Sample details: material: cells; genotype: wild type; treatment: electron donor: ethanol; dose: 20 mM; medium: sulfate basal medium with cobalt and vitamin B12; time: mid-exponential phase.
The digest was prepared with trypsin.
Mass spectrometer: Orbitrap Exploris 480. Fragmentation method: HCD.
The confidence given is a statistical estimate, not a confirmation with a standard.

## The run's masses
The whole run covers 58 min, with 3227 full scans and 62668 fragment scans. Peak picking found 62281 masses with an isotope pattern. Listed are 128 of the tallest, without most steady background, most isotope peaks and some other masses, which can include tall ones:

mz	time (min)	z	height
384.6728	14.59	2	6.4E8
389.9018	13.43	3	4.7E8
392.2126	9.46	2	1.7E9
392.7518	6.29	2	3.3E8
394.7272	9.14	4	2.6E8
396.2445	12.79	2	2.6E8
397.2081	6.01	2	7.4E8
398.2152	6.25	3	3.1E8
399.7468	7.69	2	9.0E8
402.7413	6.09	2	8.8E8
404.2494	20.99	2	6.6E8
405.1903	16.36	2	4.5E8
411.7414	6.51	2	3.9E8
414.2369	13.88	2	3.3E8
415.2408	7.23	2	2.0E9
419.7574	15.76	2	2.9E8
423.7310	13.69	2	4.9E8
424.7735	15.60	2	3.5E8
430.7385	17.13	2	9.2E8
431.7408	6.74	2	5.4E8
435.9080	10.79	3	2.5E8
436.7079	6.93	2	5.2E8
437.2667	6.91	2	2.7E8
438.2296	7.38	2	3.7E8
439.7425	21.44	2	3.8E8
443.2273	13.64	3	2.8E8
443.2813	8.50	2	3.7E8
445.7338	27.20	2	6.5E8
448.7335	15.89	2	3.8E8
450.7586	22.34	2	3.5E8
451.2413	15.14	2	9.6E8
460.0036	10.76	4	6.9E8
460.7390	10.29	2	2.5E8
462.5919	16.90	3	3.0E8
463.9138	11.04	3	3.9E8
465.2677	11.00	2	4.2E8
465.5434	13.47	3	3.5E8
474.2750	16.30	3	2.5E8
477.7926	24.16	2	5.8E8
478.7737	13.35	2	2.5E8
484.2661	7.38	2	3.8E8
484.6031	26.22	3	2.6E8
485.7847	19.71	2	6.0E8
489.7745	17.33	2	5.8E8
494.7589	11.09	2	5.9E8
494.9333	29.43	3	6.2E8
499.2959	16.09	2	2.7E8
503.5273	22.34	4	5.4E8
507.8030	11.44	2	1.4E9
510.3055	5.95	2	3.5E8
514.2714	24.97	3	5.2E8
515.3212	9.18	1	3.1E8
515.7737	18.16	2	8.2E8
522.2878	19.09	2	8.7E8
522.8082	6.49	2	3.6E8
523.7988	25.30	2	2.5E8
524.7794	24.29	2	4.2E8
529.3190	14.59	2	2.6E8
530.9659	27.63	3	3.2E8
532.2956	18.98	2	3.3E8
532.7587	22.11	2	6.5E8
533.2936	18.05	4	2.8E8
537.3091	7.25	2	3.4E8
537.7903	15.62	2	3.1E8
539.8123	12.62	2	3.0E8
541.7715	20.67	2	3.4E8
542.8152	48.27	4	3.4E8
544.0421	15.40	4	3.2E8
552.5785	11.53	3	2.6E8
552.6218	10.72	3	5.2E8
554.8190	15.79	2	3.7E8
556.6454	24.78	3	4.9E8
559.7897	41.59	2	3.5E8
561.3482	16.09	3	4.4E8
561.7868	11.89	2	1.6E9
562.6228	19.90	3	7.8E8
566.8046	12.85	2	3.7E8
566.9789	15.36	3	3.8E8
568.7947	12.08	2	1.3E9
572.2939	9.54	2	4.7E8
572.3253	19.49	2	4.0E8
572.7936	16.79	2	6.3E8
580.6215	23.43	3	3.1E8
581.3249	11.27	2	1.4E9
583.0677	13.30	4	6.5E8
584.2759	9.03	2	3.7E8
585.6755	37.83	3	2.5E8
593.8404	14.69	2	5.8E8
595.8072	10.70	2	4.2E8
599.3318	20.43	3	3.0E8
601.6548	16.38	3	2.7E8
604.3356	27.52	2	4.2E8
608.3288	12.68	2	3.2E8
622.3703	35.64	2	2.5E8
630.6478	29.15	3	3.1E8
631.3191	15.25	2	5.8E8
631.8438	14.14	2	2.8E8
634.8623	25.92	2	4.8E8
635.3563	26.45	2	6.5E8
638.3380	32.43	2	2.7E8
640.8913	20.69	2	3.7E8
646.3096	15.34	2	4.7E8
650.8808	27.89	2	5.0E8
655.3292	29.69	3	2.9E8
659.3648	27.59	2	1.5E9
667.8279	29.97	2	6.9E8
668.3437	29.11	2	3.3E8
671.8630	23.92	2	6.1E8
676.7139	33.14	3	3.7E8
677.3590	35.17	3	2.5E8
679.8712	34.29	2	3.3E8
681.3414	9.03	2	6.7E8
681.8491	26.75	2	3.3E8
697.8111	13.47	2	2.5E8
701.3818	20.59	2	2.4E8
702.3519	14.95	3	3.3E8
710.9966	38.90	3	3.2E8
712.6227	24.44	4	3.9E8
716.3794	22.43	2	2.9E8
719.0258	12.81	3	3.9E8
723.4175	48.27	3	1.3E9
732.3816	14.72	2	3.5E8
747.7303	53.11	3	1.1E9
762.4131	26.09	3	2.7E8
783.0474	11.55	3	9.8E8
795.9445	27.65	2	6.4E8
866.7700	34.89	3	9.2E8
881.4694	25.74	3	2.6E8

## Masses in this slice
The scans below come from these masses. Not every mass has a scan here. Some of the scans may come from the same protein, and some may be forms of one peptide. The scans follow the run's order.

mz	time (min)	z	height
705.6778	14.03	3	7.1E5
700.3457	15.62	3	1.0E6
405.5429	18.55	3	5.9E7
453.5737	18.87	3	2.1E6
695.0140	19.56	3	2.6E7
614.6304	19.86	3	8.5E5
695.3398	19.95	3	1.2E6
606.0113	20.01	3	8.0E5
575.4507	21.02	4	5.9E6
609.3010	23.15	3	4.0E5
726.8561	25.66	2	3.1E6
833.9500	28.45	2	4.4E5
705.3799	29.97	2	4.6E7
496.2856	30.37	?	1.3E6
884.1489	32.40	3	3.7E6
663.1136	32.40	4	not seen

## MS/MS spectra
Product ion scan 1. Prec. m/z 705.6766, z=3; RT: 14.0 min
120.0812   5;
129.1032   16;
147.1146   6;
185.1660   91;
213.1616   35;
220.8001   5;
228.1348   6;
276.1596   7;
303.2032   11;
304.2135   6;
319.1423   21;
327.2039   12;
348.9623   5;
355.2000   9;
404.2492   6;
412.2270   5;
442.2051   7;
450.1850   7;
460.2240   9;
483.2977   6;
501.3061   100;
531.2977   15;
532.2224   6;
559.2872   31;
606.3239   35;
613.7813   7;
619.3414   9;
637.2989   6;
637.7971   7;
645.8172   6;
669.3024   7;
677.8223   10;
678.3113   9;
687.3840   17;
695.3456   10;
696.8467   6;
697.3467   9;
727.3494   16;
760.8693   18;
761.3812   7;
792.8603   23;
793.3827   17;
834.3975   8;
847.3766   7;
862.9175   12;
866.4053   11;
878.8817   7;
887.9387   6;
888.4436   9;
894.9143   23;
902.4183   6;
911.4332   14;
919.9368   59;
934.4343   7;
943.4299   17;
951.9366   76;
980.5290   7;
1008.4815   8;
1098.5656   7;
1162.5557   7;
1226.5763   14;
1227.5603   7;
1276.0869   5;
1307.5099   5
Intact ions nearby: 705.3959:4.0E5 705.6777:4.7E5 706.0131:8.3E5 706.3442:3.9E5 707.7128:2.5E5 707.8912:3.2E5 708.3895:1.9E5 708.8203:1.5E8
Call: VINGFMVQGGGM[Oxidation]DKNM[Oxidation]KEK
Estimated probability: 0.99
Other possibilities: n/a
From: Peptidyl-prolyl cis-trans isomerase (C3Y92_08645, A0A4P6I0N0, Solidesulfovibrio carbinolicus)
Fragment ions: 120.0812 immonium F, 129.1032 y1-H2O, 147.1146 y1, 185.1660 a2, 213.1616 b2, 276.1596 y2, 319.1423 NGF internal, 327.2039 b3, 404.2492 y3, 450.1850 NGFM internal, 531.2977 b5, 613.7813 y11²⁺, 645.8172 y12-CH4SO²⁺, 669.3024 y12-NH3²⁺, 677.8223 y12²⁺, 695.3456 y13-CH4SO²⁺, 727.3494 y13²⁺, 760.8693 y14-CH4SO²⁺, 792.8603 y14²⁺, 847.3766 b16-H2O²⁺, 862.9175 y16-CH4SO²⁺, 866.4053 y15²⁺, 894.9143 y16²⁺, 911.4332 b17-H2O²⁺, 919.9368 y17-CH4SO²⁺, 943.4299 y17-NH3²⁺, 951.9366 y17²⁺, 1008.4815 y18²⁺, 1162.5557 y11-CH4SO, 1226.5763 y11

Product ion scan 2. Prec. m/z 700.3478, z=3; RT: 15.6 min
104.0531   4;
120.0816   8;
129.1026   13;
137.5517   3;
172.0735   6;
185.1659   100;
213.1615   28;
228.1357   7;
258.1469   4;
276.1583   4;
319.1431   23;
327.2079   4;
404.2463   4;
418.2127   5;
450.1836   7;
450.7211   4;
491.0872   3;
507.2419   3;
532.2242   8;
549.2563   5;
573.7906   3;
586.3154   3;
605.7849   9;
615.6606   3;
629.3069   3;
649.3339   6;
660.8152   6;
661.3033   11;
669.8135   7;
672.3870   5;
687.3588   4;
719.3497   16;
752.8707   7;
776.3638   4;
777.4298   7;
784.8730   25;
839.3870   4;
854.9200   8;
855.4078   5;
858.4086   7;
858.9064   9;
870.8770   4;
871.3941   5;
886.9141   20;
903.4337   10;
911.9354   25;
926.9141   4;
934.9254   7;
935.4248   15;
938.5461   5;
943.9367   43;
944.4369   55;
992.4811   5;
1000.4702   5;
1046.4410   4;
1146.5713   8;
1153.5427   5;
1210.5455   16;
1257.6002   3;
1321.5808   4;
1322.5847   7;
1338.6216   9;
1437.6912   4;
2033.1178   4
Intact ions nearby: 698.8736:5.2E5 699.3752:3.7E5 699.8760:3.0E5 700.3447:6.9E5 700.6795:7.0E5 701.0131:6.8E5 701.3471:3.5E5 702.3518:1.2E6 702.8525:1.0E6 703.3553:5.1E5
Compared with scan 1, the neutral mass is about 15.99 Da lighter. Shared peaks include scan 1's b2, b3, y2 and y3. Shifted by that mass, divided by the ion's charge: scan 1's y11²⁺ to 605.7849, y12²⁺ to 669.8135, y13²⁺ to 719.3497, y14²⁺ to 784.8730, y15²⁺ to 858.4086.
Call: VINGFMVQGGGM[Oxidation]DKNMKEK
Estimated probability: 0.99
Other possibilities: n/a
From: Peptidyl-prolyl cis-trans isomerase (C3Y92_08645, A0A4P6I0N0, Solidesulfovibrio carbinolicus)
Fragment ions: 104.0531 immonium M, 120.0816 immonium F, 129.1026 y1-H2O, 172.0735 NG internal, 185.1659 a2, 213.1615 b2, 228.1357 IN internal, 258.1469 y2-H2O, 276.1583 y2, 319.1431 NGF internal, 327.2079 b3, 404.2463 y3, 450.1836 NGFM internal, 605.7849 y11²⁺, 649.3339 y5, 660.8152 y12-H2O²⁺, 661.3033 y12-NH3²⁺, 669.8135 y12²⁺, 719.3497 y13²⁺, 752.8707 y14-CH4SO²⁺, 776.3638 y14-NH3²⁺, 777.4298 y6, 784.8730 y14²⁺, 839.3870 b16-H2O²⁺, 854.9200 y16-CH4SO²⁺, 858.4086 y15²⁺, 858.9064 y15²⁺ 13C, 886.9141 y16²⁺, 903.4337 b17-H2O²⁺, 911.9354 y17-CH4SO²⁺, 934.9254 y17-H2O²⁺, 935.4248 y17-NH3²⁺, 943.9367 y17²⁺, 944.4369 y17²⁺ 13C, 1000.4702 y18²⁺, 1146.5713 y11-CH4SO, 1153.5427 y10, 1210.5455 y11, 1321.5808 y12-NH3, 1322.5847 b13, 1338.6216 y12, 1437.6912 y13

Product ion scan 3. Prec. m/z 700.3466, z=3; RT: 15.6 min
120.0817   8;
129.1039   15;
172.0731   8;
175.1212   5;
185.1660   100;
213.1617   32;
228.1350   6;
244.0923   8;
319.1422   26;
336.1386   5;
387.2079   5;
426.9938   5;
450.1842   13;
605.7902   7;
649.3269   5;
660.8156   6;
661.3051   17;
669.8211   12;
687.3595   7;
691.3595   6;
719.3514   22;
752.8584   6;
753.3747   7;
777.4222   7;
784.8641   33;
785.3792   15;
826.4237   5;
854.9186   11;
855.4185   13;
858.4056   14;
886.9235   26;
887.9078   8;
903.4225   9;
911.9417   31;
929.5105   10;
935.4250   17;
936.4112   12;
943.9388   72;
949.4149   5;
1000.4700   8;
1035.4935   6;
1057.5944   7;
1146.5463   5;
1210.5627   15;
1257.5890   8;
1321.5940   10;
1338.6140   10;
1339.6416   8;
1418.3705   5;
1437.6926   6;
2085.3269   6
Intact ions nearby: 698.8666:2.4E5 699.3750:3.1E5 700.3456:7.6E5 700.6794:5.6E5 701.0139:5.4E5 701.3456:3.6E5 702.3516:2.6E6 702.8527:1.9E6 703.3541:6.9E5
The same precursor as scan 2 and at about the same time. Shared peaks include scan 2's y12²⁺, y13, y13²⁺, y14²⁺, y15²⁺, y16²⁺, y17²⁺ and y18²⁺.
Call: VINGFMVQGGGM[Oxidation]DKNMKEK
Estimated probability: 0.95
Other possibilities: n/a
From: Peptidyl-prolyl cis-trans isomerase (C3Y92_08645, A0A4P6I0N0, Solidesulfovibrio carbinolicus)
Fragment ions: 120.0817 immonium F, 129.1039 y1-H2O, 172.0731 NG internal, 185.1660 a2, 213.1617 b2, 228.1350 IN internal, 319.1422 NGF internal, 336.1386 GFM internal, 450.1842 NGFM internal, 605.7902 y11²⁺, 649.3269 y5, 660.8156 y12-H2O²⁺, 661.3051 y12-NH3²⁺, 669.8211 y12²⁺, 719.3514 y13²⁺, 777.4222 y6, 784.8641 y14²⁺, 854.9186 y16-CH4SO²⁺, 855.4185 y16-CH4SO²⁺ 13C, 858.4056 y15²⁺, 886.9235 y16²⁺, 903.4225 b17-H2O²⁺, 911.9417 y17-CH4SO²⁺, 935.4250 y17-NH3²⁺, 943.9388 y17²⁺, 1000.4700 y18²⁺, 1210.5627 y11, 1321.5940 y12-NH3, 1338.6140 y12, 1437.6926 y13

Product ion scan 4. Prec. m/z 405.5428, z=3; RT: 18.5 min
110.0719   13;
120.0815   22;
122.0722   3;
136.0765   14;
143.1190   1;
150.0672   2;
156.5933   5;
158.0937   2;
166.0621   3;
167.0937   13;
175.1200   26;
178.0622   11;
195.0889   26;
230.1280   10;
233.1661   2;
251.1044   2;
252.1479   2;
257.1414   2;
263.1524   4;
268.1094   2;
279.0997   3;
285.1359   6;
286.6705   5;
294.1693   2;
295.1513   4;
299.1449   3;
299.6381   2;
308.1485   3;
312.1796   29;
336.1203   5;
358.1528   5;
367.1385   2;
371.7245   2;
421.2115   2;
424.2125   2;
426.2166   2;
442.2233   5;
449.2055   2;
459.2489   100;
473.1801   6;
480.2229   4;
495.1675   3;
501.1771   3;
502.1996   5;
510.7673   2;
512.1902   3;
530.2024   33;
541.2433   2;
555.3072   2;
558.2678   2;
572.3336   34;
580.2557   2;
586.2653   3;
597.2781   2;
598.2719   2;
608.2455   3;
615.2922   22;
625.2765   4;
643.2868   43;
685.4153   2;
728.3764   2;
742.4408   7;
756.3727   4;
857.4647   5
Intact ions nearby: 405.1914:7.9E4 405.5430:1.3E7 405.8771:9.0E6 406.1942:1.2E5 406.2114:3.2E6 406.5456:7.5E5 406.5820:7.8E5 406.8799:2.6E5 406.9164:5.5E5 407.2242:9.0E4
Call: GHYDGLIFHR
Estimated probability: 0.99
Other possibilities: n/a
From: Peptidyl-prolyl cis-trans isomerase (C3Y92_08645, A0A4P6I0N0, Solidesulfovibrio carbinolicus)
Fragment ions: 110.0719 immonium H, 120.0815 immonium F, 136.0765 immonium Y, 156.5933 y2²⁺, 158.0937 y1-NH3, 167.0937 a2, 175.1200 y1, 195.0889 b2, 230.1280 y3²⁺, 251.1044 YD-CO internal, 257.1414 FH-CO internal, 279.0997 YD internal, 285.1359 FH internal, 286.6705 y4²⁺, 294.1693 y2-H2O, 295.1513 y2-NH3, 312.1796 y2, 336.1203 YDG internal, 358.1528 b3, 371.7245 y6²⁺, 442.2233 y3-NH3, 449.2055 YDGL internal, 459.2489 y3, 473.1801 b4, 510.7673 y8²⁺, 512.1902 b5-H2O, 530.2024 b5, 555.3072 y4-NH3, 572.3336 y4, 615.2922 a6, 625.2765 b6-H2O, 643.2868 b6, 685.4153 y5, 728.3764 a7, 742.4408 y6, 756.3727 b7, 857.4647 y7

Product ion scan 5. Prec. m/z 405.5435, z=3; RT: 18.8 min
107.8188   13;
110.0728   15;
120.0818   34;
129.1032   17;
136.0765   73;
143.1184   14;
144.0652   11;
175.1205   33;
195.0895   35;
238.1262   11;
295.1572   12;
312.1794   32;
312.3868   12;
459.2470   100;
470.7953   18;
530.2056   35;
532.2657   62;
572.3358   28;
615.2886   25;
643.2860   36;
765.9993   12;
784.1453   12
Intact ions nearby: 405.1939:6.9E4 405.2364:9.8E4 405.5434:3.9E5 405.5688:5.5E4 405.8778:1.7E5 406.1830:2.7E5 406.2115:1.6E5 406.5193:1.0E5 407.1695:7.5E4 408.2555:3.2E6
Same precursor as scan 4 and at about the same time. Recurring here: that scan's b2, b5, b6, y1, y2, y3 and y4.
Call: GHYDGLIFHR
Estimated probability: 0.99
Other possibilities: n/a
From: Peptidyl-prolyl cis-trans isomerase (C3Y92_08645, A0A4P6I0N0, Solidesulfovibrio carbinolicus)
Fragment ions: 110.0728 immonium H, 120.0818 immonium F, 136.0765 immonium Y, 175.1205 y1, 195.0895 b2, 295.1572 y2-NH3, 312.1794 y2, 459.2470 y3, 530.2056 b5, 572.3358 y4, 643.2860 b6

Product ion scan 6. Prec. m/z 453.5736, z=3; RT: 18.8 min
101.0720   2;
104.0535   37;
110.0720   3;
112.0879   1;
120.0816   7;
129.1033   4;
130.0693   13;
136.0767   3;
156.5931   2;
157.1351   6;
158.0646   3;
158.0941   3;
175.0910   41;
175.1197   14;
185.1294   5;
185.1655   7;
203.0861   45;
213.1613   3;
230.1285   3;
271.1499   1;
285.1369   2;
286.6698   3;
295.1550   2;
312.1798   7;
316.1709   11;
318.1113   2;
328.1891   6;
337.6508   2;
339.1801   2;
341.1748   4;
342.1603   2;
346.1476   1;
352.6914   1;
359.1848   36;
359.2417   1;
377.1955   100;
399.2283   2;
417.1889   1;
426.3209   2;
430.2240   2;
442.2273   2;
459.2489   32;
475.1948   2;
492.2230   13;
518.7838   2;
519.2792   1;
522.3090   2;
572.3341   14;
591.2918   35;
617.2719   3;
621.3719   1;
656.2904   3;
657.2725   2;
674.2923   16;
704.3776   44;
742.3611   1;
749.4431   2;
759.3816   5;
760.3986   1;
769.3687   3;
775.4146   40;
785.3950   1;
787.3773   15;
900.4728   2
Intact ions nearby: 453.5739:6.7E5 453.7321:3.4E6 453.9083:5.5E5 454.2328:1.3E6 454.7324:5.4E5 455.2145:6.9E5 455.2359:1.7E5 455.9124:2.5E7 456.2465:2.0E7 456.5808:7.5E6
Against scan 5, this peptide measures about 144.09 Da heavier. The peaks in common include that scan's y1, y2, y3 and y4. Moved by the same mass: scan 5's b2 to 339.1801 (b3 here), b5 to 674.2923 (b6 here), b6 to 787.3773 (b7 here).
Call: KGH[Oxidation]YDGLIFHR
Estimated probability: 0.70
Other possibilities: something unlisted (0.30)
From: Peptidyl-prolyl cis-trans isomerase (C3Y92_08645, A0A4P6I0N0, Solidesulfovibrio carbinolicus), if the peptide is right
Fragment ions: 110.0720 immonium H, 112.0879 immonium R-NH3, 120.0816 immonium F, 136.0767 immonium Y, 156.5931 y2²⁺, 158.0941 y1-NH3, 175.1197 y1, 230.1285 y3²⁺, 286.6698 y4²⁺, 295.1550 y2-NH3, 312.1798 y2, 337.6508 b6²⁺, 339.1801 b3, 399.2283 DGLI internal, 442.2273 y3-NH3, 459.2489 y3, 572.3341 y4, 617.2719 b5, 657.2725 b6-NH3, 674.2923 b6, 759.3816 a7, 769.3687 b7-H2O, 787.3773 b7

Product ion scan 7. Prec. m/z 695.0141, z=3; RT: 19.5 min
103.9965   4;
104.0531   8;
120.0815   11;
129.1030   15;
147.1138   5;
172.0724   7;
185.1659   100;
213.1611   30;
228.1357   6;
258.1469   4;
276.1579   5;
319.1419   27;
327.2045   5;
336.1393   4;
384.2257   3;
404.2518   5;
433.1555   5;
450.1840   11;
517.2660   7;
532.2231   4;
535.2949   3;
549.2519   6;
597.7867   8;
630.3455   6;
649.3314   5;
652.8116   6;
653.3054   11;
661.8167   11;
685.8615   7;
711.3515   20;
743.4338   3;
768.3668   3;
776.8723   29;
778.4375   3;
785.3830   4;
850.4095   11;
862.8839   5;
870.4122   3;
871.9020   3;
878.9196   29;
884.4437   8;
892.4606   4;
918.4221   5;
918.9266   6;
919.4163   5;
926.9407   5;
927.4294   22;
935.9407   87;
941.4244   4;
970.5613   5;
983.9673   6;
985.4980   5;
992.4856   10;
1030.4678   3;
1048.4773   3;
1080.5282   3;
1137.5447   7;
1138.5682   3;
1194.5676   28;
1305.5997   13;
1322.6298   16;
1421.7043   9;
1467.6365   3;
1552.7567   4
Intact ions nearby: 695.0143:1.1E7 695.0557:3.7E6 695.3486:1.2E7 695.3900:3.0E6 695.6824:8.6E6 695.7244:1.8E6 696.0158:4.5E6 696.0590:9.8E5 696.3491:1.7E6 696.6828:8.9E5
Against scan 3, the neutral mass is about 16.00 Da lighter. The peaks in common include scan 3's b2 and y5. Shifted by that mass, divided by the ion's charge: scan 3's y11 to 1194.5676, y11²⁺ to 597.7867, y12 to 1322.6298, y12²⁺ to 661.8167, y13 to 1421.7043.
Call: VINGFMVQGGGMDKNMKEK
Estimated probability: 0.99
Other possibilities: n/a
From: Peptidyl-prolyl cis-trans isomerase (C3Y92_08645, A0A4P6I0N0, Solidesulfovibrio carbinolicus)
Fragment ions: 104.0531 immonium M, 120.0815 immonium F, 129.1030 y1-H2O, 147.1138 y1, 172.0724 NG internal, 185.1659 a2, 213.1611 b2, 228.1357 IN internal, 258.1469 y2-H2O, 276.1579 y2, 319.1419 NGF internal, 327.2045 b3, 336.1393 GFM internal, 384.2257 b4, 404.2518 y3, 450.1840 NGFM internal, 535.2949 y4, 597.7867 y11²⁺, 649.3314 y5, 652.8116 y12-H2O²⁺, 653.3054 y12-NH3²⁺, 661.8167 y12²⁺, 711.3515 y13²⁺, 768.3668 y14-NH3²⁺, 776.8723 y14²⁺, 850.4095 y15²⁺, 870.4122 y16-NH3²⁺, 878.9196 y16²⁺, 892.4606 y7, 926.9407 y17-H2O²⁺, 927.4294 y17-NH3²⁺, 935.9407 y17²⁺, 983.9673 y18-NH3²⁺, 985.4980 b10-H2O, 992.4856 y18²⁺, 1080.5282 y9, 1137.5447 y10, 1194.5676 y11, 1305.5997 y12-NH3, 1322.6298 y12, 1421.7043 y13
Probable second peptide in the scan: RLEQEEVTKGGIIIPDSAK, charge 3, m/z 695.06; its peaks: 517.2660 y5, 630.3455 y6, 743.4338 y7, 785.3830 b6, 970.5613 y10

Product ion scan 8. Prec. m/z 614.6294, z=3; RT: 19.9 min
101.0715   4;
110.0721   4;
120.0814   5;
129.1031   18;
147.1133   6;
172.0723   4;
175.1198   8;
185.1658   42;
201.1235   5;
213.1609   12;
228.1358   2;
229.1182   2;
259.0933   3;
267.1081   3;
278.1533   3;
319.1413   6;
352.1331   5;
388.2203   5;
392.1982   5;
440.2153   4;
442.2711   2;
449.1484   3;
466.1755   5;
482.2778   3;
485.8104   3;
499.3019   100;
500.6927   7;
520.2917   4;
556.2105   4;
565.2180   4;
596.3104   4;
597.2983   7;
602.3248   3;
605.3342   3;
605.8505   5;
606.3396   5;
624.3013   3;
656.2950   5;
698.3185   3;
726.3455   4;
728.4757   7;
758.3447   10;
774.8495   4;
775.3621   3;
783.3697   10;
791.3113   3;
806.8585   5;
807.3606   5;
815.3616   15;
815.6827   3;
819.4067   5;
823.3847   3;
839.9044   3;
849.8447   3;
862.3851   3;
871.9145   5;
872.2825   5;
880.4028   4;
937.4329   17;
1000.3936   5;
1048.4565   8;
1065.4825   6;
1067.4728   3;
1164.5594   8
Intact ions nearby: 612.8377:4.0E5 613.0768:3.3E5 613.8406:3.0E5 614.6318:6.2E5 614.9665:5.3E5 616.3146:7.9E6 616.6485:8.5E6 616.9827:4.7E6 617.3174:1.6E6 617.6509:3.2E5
Against scan 3, this peptide measures about 257.15 Da lighter. Shared peaks include that scan's b2. Shifted by that mass, divided by the ion's charge: scan 3's y14²⁺ to 656.2950 (y12²⁺ here), y16²⁺ to 758.3447 (y14²⁺ here), y17²⁺ to 815.3616 (y15²⁺ here), y18²⁺ to 871.9145 (y16²⁺ here).
Call: VINGFM[Oxidation]VQGGGMDKNMK
Estimated probability: 0.90
Other possibilities: n/a
From: Peptidyl-prolyl cis-trans isomerase (C3Y92_08645, A0A4P6I0N0, Solidesulfovibrio carbinolicus)
Fragment ions: 101.0715 immonium Q, 120.0814 immonium F, 129.1031 y1-H2O, 147.1133 y1, 172.0723 GGG internal, 185.1658 a2, 213.1609 b2, 278.1533 y2, 319.1413 NGF internal, 352.1331 GFM[Oxidation] internal, 392.1982 y3, 466.1755 NGFM[Oxidation] internal, 520.2917 y4, 624.3013 y12-CH4SO²⁺, 656.2950 y12²⁺, 726.3455 y14-CH4SO²⁺, 758.3447 y14²⁺, 783.3697 y15-CH4SO²⁺, 806.8585 y15-NH3²⁺, 807.3606 y15-NH3²⁺ 13C, 815.3616 y15²⁺, 823.3847 y7, 839.9044 y16-CH4SO²⁺, 862.3851 y8-H2O, 871.9145 y16²⁺, 880.4028 y8, 937.4329 y9, 1048.4565 y10-NH3, 1065.4825 y10, 1164.5594 y11

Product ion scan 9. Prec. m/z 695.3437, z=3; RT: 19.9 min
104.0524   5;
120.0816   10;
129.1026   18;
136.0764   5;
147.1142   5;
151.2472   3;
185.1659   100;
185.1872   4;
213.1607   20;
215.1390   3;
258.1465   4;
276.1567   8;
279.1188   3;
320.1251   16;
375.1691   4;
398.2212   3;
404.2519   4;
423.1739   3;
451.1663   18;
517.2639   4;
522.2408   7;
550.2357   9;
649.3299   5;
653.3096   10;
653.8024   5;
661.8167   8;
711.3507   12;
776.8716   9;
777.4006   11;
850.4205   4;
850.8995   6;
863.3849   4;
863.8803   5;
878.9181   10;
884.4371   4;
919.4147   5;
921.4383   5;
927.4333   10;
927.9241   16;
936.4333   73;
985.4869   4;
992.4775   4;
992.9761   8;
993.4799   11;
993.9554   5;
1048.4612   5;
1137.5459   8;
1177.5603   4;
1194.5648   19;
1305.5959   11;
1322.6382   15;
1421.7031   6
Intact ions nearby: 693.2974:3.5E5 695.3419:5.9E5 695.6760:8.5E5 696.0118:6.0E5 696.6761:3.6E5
Against scan 7, this peptide measures about 0.99 Da heavier. Recurring here: that scan's y10, y11, y12, y12²⁺, y13, y13²⁺, y14²⁺ and y16²⁺. Shifted by that mass, divided by the ion's charge: that scan's y17²⁺ to 936.4333, y18²⁺ to 992.9761.
Call: VIN[Deamidated]GFMVQGGGMDKNMKEK
Estimated probability: 0.90
Other possibilities: n/a
From: Peptidyl-prolyl cis-trans isomerase (C3Y92_08645, A0A4P6I0N0, Solidesulfovibrio carbinolicus)
Fragment ions: 104.0524 immonium M, 120.0816 immonium F, 129.1026 y1-H2O, 147.1142 y1, 185.1659 a2, 213.1607 b2, 258.1465 y2-H2O, 276.1567 y2, 279.1188 FM internal, 320.1251 N[Deamidated]GF internal, 375.1691 MDK internal, 404.2519 y3, 451.1663 N[Deamidated]GFM internal, 653.3096 y12-NH3²⁺, 661.8167 y12²⁺, 711.3507 y13²⁺, 776.8716 y14²⁺, 878.9181 y16²⁺, 927.4333 y17-H2O²⁺, 927.9241 y17-NH3²⁺, 936.4333 y17²⁺, 992.9761 y18²⁺, 993.4799 y18²⁺ 13C, 1137.5459 y10, 1194.5648 y11, 1305.5959 y12-NH3, 1322.6382 y12, 1421.7031 y13

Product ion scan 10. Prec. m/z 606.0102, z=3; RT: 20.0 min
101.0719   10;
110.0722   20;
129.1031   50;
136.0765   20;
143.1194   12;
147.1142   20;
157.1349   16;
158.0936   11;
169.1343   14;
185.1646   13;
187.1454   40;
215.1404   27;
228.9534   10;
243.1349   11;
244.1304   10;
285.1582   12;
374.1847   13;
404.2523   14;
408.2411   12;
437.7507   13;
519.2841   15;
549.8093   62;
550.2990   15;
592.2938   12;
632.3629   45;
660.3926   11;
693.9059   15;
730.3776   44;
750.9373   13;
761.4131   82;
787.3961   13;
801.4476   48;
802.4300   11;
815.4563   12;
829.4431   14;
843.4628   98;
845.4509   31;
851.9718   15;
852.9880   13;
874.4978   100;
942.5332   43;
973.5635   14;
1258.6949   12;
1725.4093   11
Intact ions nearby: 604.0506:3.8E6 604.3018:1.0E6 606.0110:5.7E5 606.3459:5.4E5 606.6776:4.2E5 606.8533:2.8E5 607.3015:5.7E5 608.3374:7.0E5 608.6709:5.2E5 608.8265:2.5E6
Call: LTTNKGDIVIELDKEK
Estimated probability: 0.99
Other possibilities: n/a
From: Peptidyl-prolyl cis-trans isomerase (C3Y92_08645, A0A4P6I0N0, Solidesulfovibrio carbinolicus)
Fragment ions: 129.1031 y1-H2O, 147.1142 y1, 187.1454 a2, 215.1404 b2, 243.1349 IE internal, 244.1304 DK internal, 404.2523 y3, 437.7507 y7²⁺, 519.2841 y4, 632.3629 y5, 693.9059 y12²⁺, 730.3776 b7, 761.4131 y6, 801.4476 y14²⁺, 843.4628 b8, 851.9718 y15²⁺, 874.4978 y7, 942.5332 b9, 973.5635 y8, 1258.6949 y11

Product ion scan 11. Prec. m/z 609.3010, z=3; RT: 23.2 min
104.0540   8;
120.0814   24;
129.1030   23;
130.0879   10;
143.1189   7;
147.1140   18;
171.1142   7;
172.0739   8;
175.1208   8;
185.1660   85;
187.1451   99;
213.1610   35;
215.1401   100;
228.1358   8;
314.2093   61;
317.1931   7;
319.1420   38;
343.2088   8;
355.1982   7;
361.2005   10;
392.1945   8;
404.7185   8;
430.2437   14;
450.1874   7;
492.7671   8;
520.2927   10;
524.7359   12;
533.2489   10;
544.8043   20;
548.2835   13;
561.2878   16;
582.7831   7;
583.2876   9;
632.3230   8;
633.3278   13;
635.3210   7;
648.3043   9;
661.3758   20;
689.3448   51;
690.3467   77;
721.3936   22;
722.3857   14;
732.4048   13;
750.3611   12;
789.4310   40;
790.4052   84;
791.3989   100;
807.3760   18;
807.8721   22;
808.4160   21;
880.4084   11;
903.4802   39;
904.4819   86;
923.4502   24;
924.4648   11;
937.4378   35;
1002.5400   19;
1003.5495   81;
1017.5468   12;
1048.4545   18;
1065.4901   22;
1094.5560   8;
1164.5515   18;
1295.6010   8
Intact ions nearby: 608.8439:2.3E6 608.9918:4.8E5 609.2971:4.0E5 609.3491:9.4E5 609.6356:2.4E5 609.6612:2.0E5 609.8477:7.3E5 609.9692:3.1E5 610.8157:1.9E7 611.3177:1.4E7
Relative to scan 8, this peptide measures about 15.99 Da lighter. The peaks in common include scan 8's b2, y1, y4, y8, y9, y10 and y11. Shifted by that mass, divided by the ion's charge: that scan's y12²⁺ to 648.3043, y15²⁺ to 807.3760.
Call: VINGFMVQGGGMDKNMK
Estimated probability: 0.99
Other possibilities: n/a
From: Peptidyl-prolyl cis-trans isomerase (C3Y92_08645, A0A4P6I0N0, Solidesulfovibrio carbinolicus)
Fragment ions: 104.0540 immonium M, 120.0814 immonium F, 129.1030 y1-H2O, 130.0879 y1-NH3, 147.1140 y1, 172.0739 GGG internal, 185.1660 a2, 213.1610 b2, 319.1420 NGF internal, 450.1874 NGFM internal, 520.2927 y4, 524.7359 y10-NH3²⁺, 533.2489 y10²⁺, 582.7831 y11²⁺, 583.2876 y11²⁺ 13C, 635.3210 y5, 648.3043 y12²⁺, 807.3760 y15²⁺, 807.8721 y15²⁺ 13C, 880.4084 y8, 937.4378 y9, 1048.4545 y10-NH3, 1065.4901 y10, 1164.5515 y11, 1295.6010 y12
Probable second peptide in the scan: TIVLTGAMSPAR, charge 2, m/z 608.84; its peaks: 175.1208 y1, 215.1401 b2, 314.2093 b3, 343.2088 y3, 430.2437 y4, 561.2878 y5, 632.3230 y6, 689.3448 y7, 903.4802 y9

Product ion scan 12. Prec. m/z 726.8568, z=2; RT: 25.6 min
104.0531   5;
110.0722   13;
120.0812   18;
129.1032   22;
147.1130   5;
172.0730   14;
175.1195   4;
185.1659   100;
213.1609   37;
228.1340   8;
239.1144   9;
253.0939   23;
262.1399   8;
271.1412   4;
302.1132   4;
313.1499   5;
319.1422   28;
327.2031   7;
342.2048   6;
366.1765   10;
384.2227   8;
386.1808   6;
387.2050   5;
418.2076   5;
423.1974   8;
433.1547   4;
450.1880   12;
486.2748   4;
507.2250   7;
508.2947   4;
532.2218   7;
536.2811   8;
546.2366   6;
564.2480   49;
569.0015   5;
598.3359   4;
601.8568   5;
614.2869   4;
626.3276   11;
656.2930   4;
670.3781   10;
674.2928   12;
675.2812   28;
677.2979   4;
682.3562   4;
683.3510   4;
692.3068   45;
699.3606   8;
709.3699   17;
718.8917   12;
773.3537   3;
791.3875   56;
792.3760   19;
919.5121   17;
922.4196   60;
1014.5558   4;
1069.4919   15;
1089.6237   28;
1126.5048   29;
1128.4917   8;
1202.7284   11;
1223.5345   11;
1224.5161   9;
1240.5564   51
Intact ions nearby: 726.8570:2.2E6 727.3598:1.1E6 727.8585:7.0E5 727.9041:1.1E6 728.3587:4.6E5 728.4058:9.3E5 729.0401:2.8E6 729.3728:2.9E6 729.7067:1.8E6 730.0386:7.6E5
Compared with scan 11, the neutral mass is about 373.18 Da lighter. Recurring here: that scan's b2 and y1. Shifted by that mass: scan 11's y5 to 262.1399 (y2 here), y8 to 507.2250 (y5 here), y9 to 564.2480 (y6 here), y10 to 692.3068 (y7 here), y12 to 922.4196 (y9 here).
Call: VINGFMVQGGGMDK
Estimated probability: 0.99
Other possibilities: n/a
From: Peptidyl-prolyl cis-trans isomerase (C3Y92_08645, A0A4P6I0N0, Solidesulfovibrio carbinolicus)
Fragment ions: 104.0531 immonium M, 120.0812 immonium F, 129.1032 y1-H2O, 147.1130 y1, 172.0730 NG internal, 185.1659 a2, 213.1609 b2, 228.1340 IN internal, 262.1399 y2, 319.1422 NGF internal, 327.2031 b3, 384.2227 b4, 507.2250 y5, 546.2366 y6-H2O, 564.2480 y6, 674.2928 y7-H2O, 675.2812 y7-NH3, 692.3068 y7, 773.3537 y8-H2O, 922.4196 y9, 1069.4919 y10, 1126.5048 y11, 1223.5345 y12-NH3, 1240.5564 y12

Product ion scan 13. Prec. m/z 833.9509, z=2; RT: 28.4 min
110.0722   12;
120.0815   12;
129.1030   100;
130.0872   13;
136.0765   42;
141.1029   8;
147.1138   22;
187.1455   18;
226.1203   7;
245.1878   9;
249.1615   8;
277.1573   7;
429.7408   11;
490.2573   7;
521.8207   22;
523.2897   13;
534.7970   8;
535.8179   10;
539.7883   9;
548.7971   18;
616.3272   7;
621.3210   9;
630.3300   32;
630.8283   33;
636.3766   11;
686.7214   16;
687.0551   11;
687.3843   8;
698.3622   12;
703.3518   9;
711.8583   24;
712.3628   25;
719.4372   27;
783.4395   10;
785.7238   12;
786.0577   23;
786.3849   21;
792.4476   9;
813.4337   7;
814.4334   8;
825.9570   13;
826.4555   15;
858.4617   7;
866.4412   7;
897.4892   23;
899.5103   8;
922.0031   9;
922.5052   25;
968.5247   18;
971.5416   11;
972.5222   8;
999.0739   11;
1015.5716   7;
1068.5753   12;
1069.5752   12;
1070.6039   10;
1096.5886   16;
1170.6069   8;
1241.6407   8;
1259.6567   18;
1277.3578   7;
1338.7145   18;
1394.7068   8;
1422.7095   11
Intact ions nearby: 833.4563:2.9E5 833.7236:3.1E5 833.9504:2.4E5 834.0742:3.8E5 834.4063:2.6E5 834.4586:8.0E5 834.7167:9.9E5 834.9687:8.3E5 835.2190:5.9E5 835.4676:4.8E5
Call: EKAPATTANFLNYVK
Estimated probability: 0.99
Other possibilities: n/a
From: Peptidyl-prolyl cis-trans isomerase (C3Y92_08645, A0A4P6I0N0, Solidesulfovibrio carbinolicus)
Fragment ions: 120.0815 immonium F, 129.1030 y1-H2O, 130.0872 y1-NH3, 136.0765 immonium Y, 147.1138 y1, 523.2897 y4, 636.3766 y5, 783.4395 y6, 866.4412 b9-H2O, 897.4892 y7, 968.5247 y8, 1069.5752 y9, 1170.6069 y10, 1241.6407 y11, 1338.7145 y12

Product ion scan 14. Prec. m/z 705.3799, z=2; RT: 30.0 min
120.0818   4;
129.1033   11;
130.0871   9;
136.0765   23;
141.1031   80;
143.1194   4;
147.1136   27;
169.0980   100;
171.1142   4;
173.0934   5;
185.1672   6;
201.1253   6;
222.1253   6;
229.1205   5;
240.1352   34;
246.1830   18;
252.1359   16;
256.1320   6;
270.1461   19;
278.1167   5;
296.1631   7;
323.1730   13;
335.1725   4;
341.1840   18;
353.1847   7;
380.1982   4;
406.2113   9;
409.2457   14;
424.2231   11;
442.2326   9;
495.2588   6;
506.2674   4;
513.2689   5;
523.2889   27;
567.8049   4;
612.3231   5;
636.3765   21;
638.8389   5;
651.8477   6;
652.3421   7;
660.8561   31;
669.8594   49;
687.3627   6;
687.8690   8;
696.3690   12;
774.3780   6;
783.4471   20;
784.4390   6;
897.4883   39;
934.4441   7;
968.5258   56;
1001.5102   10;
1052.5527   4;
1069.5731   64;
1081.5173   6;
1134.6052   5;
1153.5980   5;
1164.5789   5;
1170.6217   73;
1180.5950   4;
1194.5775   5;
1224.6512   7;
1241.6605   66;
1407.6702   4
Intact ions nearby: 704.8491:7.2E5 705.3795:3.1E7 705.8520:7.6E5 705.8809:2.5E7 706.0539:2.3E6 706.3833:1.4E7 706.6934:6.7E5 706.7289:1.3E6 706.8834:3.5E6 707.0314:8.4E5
Against scan 13, the neutral mass is about 257.14 Da lighter. Shared peaks include scan 13's y4, y5, y6, y7, y8, y9, y10 and y11.
Call: APATTANFLNYVK
Estimated probability: 0.99
Other possibilities: n/a
From: Peptidyl-prolyl cis-trans isomerase (C3Y92_08645, A0A4P6I0N0, Solidesulfovibrio carbinolicus)
Fragment ions: 120.0818 immonium F, 129.1033 y1-H2O, 130.0871 y1-NH3, 136.0765 immonium Y, 141.1031 a2, 147.1136 y1, 169.0980 b2, 173.0934 AT internal, 222.1253 b3-H2O, 240.1352 b3, 246.1830 y2, 252.1359 PAT-H2O internal, 270.1461 PAT internal, 278.1167 NY internal, 323.1730 b4-H2O, 341.1840 b4, 409.2457 y3, 424.2231 b5-H2O, 442.2326 b5, 495.2588 b6-H2O, 506.2674 y4-NH3, 513.2689 b6, 523.2889 y4, 612.3231 y11-H2O²⁺, 636.3765 y5, 660.8561 y12-H2O²⁺, 669.8594 y12²⁺, 696.3690 precursor-H2O²⁺, 774.3780 b8, 783.4471 y6, 897.4883 y7, 968.5258 y8, 1001.5102 b10, 1052.5527 y9-NH3, 1069.5731 y9, 1153.5980 y10-NH3, 1164.5789 b11, 1170.6217 y10, 1241.6605 y11

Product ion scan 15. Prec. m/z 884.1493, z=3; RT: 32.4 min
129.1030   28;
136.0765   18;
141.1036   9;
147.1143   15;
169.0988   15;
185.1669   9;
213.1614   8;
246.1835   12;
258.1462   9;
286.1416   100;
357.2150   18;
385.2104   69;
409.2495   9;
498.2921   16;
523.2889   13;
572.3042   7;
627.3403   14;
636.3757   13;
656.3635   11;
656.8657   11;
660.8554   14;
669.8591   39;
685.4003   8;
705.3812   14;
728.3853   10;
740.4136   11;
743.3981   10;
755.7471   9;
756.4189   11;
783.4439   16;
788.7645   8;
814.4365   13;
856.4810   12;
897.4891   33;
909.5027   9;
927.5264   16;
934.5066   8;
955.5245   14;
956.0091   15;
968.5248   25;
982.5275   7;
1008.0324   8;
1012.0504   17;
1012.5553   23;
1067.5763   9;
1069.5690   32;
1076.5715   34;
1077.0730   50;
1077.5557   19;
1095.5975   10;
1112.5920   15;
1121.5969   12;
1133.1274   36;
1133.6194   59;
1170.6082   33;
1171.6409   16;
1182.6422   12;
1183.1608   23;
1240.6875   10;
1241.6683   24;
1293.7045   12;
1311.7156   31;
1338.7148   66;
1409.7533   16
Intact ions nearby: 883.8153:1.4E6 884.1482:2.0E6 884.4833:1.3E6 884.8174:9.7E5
Call: GDIVIELDKEKAPATTANFLNYVK selected as M+1
Estimated probability: 0.99
Other possibilities: n/a
From: Peptidyl-prolyl cis-trans isomerase (C3Y92_08645, A0A4P6I0N0, Solidesulfovibrio carbinolicus)
Fragment ions: 129.1030 y1-H2O, 136.0765 immonium Y, 141.1036 AP-CO internal, 147.1143 y1, 169.0988 AP internal, 185.1669 IV-CO internal, 213.1614 IV internal, 246.1835 y2, 258.1462 a3, 286.1416 b3, 357.2150 a4, 385.2104 b4, 409.2495 y3, 498.2921 b5, 523.2889 y4, 627.3403 b6, 636.3757 y5, 656.3635 b12²⁺, 656.8657 b12²⁺ 13C, 660.8554 y12-H2O²⁺, 669.8591 y12²⁺, 705.3812 y13²⁺, 740.4136 b7, 783.4439 y6, 788.7645 y21³⁺, 897.4891 y7, 955.5245 y17²⁺, 968.5248 y8, 1012.0504 y18²⁺, 1012.5553 y18²⁺ 13C, 1067.5763 y19-H2O²⁺, 1069.5690 y9, 1076.5715 y19²⁺, 1077.0730 y19²⁺ 13C, 1112.5920 b10, 1133.1274 y20²⁺, 1133.6194 y20²⁺ 13C, 1170.6082 y10, 1182.6422 y21²⁺, 1240.6875 b11, 1241.6683 y11, 1293.7045 b12-H2O, 1311.7156 b12, 1338.7148 y12, 1409.7533 y13

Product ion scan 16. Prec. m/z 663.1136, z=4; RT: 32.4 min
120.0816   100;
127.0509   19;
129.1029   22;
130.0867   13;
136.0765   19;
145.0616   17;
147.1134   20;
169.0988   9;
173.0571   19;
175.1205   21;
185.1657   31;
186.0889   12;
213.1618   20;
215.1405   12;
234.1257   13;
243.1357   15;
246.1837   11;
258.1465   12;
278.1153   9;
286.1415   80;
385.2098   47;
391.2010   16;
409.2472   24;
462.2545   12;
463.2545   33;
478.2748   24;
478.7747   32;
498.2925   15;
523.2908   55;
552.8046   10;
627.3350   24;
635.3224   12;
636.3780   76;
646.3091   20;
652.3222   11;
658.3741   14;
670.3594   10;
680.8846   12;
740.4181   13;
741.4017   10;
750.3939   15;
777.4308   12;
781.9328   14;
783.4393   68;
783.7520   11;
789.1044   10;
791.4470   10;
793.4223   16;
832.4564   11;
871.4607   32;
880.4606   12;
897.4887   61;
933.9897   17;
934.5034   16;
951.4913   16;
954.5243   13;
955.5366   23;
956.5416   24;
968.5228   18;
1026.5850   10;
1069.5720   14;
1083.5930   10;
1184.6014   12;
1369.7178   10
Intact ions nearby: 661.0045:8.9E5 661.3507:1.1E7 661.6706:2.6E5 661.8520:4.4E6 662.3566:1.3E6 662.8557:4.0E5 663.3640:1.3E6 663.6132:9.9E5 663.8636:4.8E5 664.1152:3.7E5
Compared with scan 13, this peptide measures about 982.54 Da heavier. Shared peaks include that scan's y1, y4, y5, y6, y7, y8 and y9.
Call: GDIVIELDKEKAPATTANFLNYVK
Estimated probability: 0.99
Other possibilities: n/a
From: Peptidyl-prolyl cis-trans isomerase (C3Y92_08645, A0A4P6I0N0, Solidesulfovibrio carbinolicus)
Fragment ions: 120.0816 immonium F, 129.1029 y1-H2O, 130.0867 y1-NH3, 136.0765 immonium Y, 145.0616 a2, 147.1134 y1, 169.0988 AP internal, 173.0571 b2, 185.1657 IV-CO internal, 186.0889 AN internal, 213.1618 IV internal, 215.1405 IE-CO internal, 243.1357 IE internal, 246.1837 y2, 258.1465 a3, 278.1153 NY internal, 286.1415 b3, 385.2098 b4, 391.2010 LNY internal, 409.2472 y3, 498.2925 b5, 523.2908 y4, 627.3350 b6, 636.3780 y5, 740.4181 b7, 781.9328 b15-H2O²⁺, 783.4393 y6, 832.4564 b16-H2O²⁺, 880.4606 y7-NH3, 897.4887 y7, 933.9897 b18²⁺, 951.4913 y8-NH3, 968.5228 y8, 1069.5720 y9

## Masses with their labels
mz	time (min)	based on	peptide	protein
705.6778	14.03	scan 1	VINGFMVQGGGM[Oxidation]DKNM[Oxidation]KEK	Peptidyl-prolyl cis-trans isomerase (A0A4P6I0N0)
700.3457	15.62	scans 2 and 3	VINGFMVQGGGM[Oxidation]DKNMKEK	Peptidyl-prolyl cis-trans isomerase (A0A4P6I0N0)
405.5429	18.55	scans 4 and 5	GHYDGLIFHR	Peptidyl-prolyl cis-trans isomerase (A0A4P6I0N0)
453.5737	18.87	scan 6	KGH[Oxidation]YDGLIFHR (uncertain)	Peptidyl-prolyl cis-trans isomerase (A0A4P6I0N0), if the peptide is right
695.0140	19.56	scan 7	VINGFMVQGGGMDKNMKEK	Peptidyl-prolyl cis-trans isomerase (A0A4P6I0N0)
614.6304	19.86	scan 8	VINGFM[Oxidation]VQGGGMDKNMK	Peptidyl-prolyl cis-trans isomerase (A0A4P6I0N0)
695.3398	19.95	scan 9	VIN[Deamidated]GFMVQGGGMDKNMKEK	Peptidyl-prolyl cis-trans isomerase (A0A4P6I0N0)
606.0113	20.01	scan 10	LTTNKGDIVIELDKEK	Peptidyl-prolyl cis-trans isomerase (A0A4P6I0N0)
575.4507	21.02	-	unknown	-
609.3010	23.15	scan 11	VINGFMVQGGGMDKNMK	Peptidyl-prolyl cis-trans isomerase (A0A4P6I0N0)
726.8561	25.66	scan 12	VINGFMVQGGGMDK	Peptidyl-prolyl cis-trans isomerase (A0A4P6I0N0)
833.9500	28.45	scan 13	EKAPATTANFLNYVK	Peptidyl-prolyl cis-trans isomerase (A0A4P6I0N0)
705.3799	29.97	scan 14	APATTANFLNYVK	Peptidyl-prolyl cis-trans isomerase (A0A4P6I0N0)
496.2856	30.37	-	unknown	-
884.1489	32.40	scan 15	GDIVIELDKEKAPATTANFLNYVK selected as M+1	Peptidyl-prolyl cis-trans isomerase (A0A4P6I0N0)
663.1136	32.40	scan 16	GDIVIELDKEKAPATTANFLNYVK	Peptidyl-prolyl cis-trans isomerase (A0A4P6I0N0)

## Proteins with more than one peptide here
- Scans 1, 2, 3, 4, 5, 7, 8, 9, 10, 11, 12, 13, 14, 15 and 16: 8 peptides of Peptidyl-prolyl cis-trans isomerase (C3Y92_08645, A0A4P6I0N0, Solidesulfovibrio carbinolicus). These scans cover residues 41-69 and 71-99 of its 202 residues. Scan 6 may belong here too.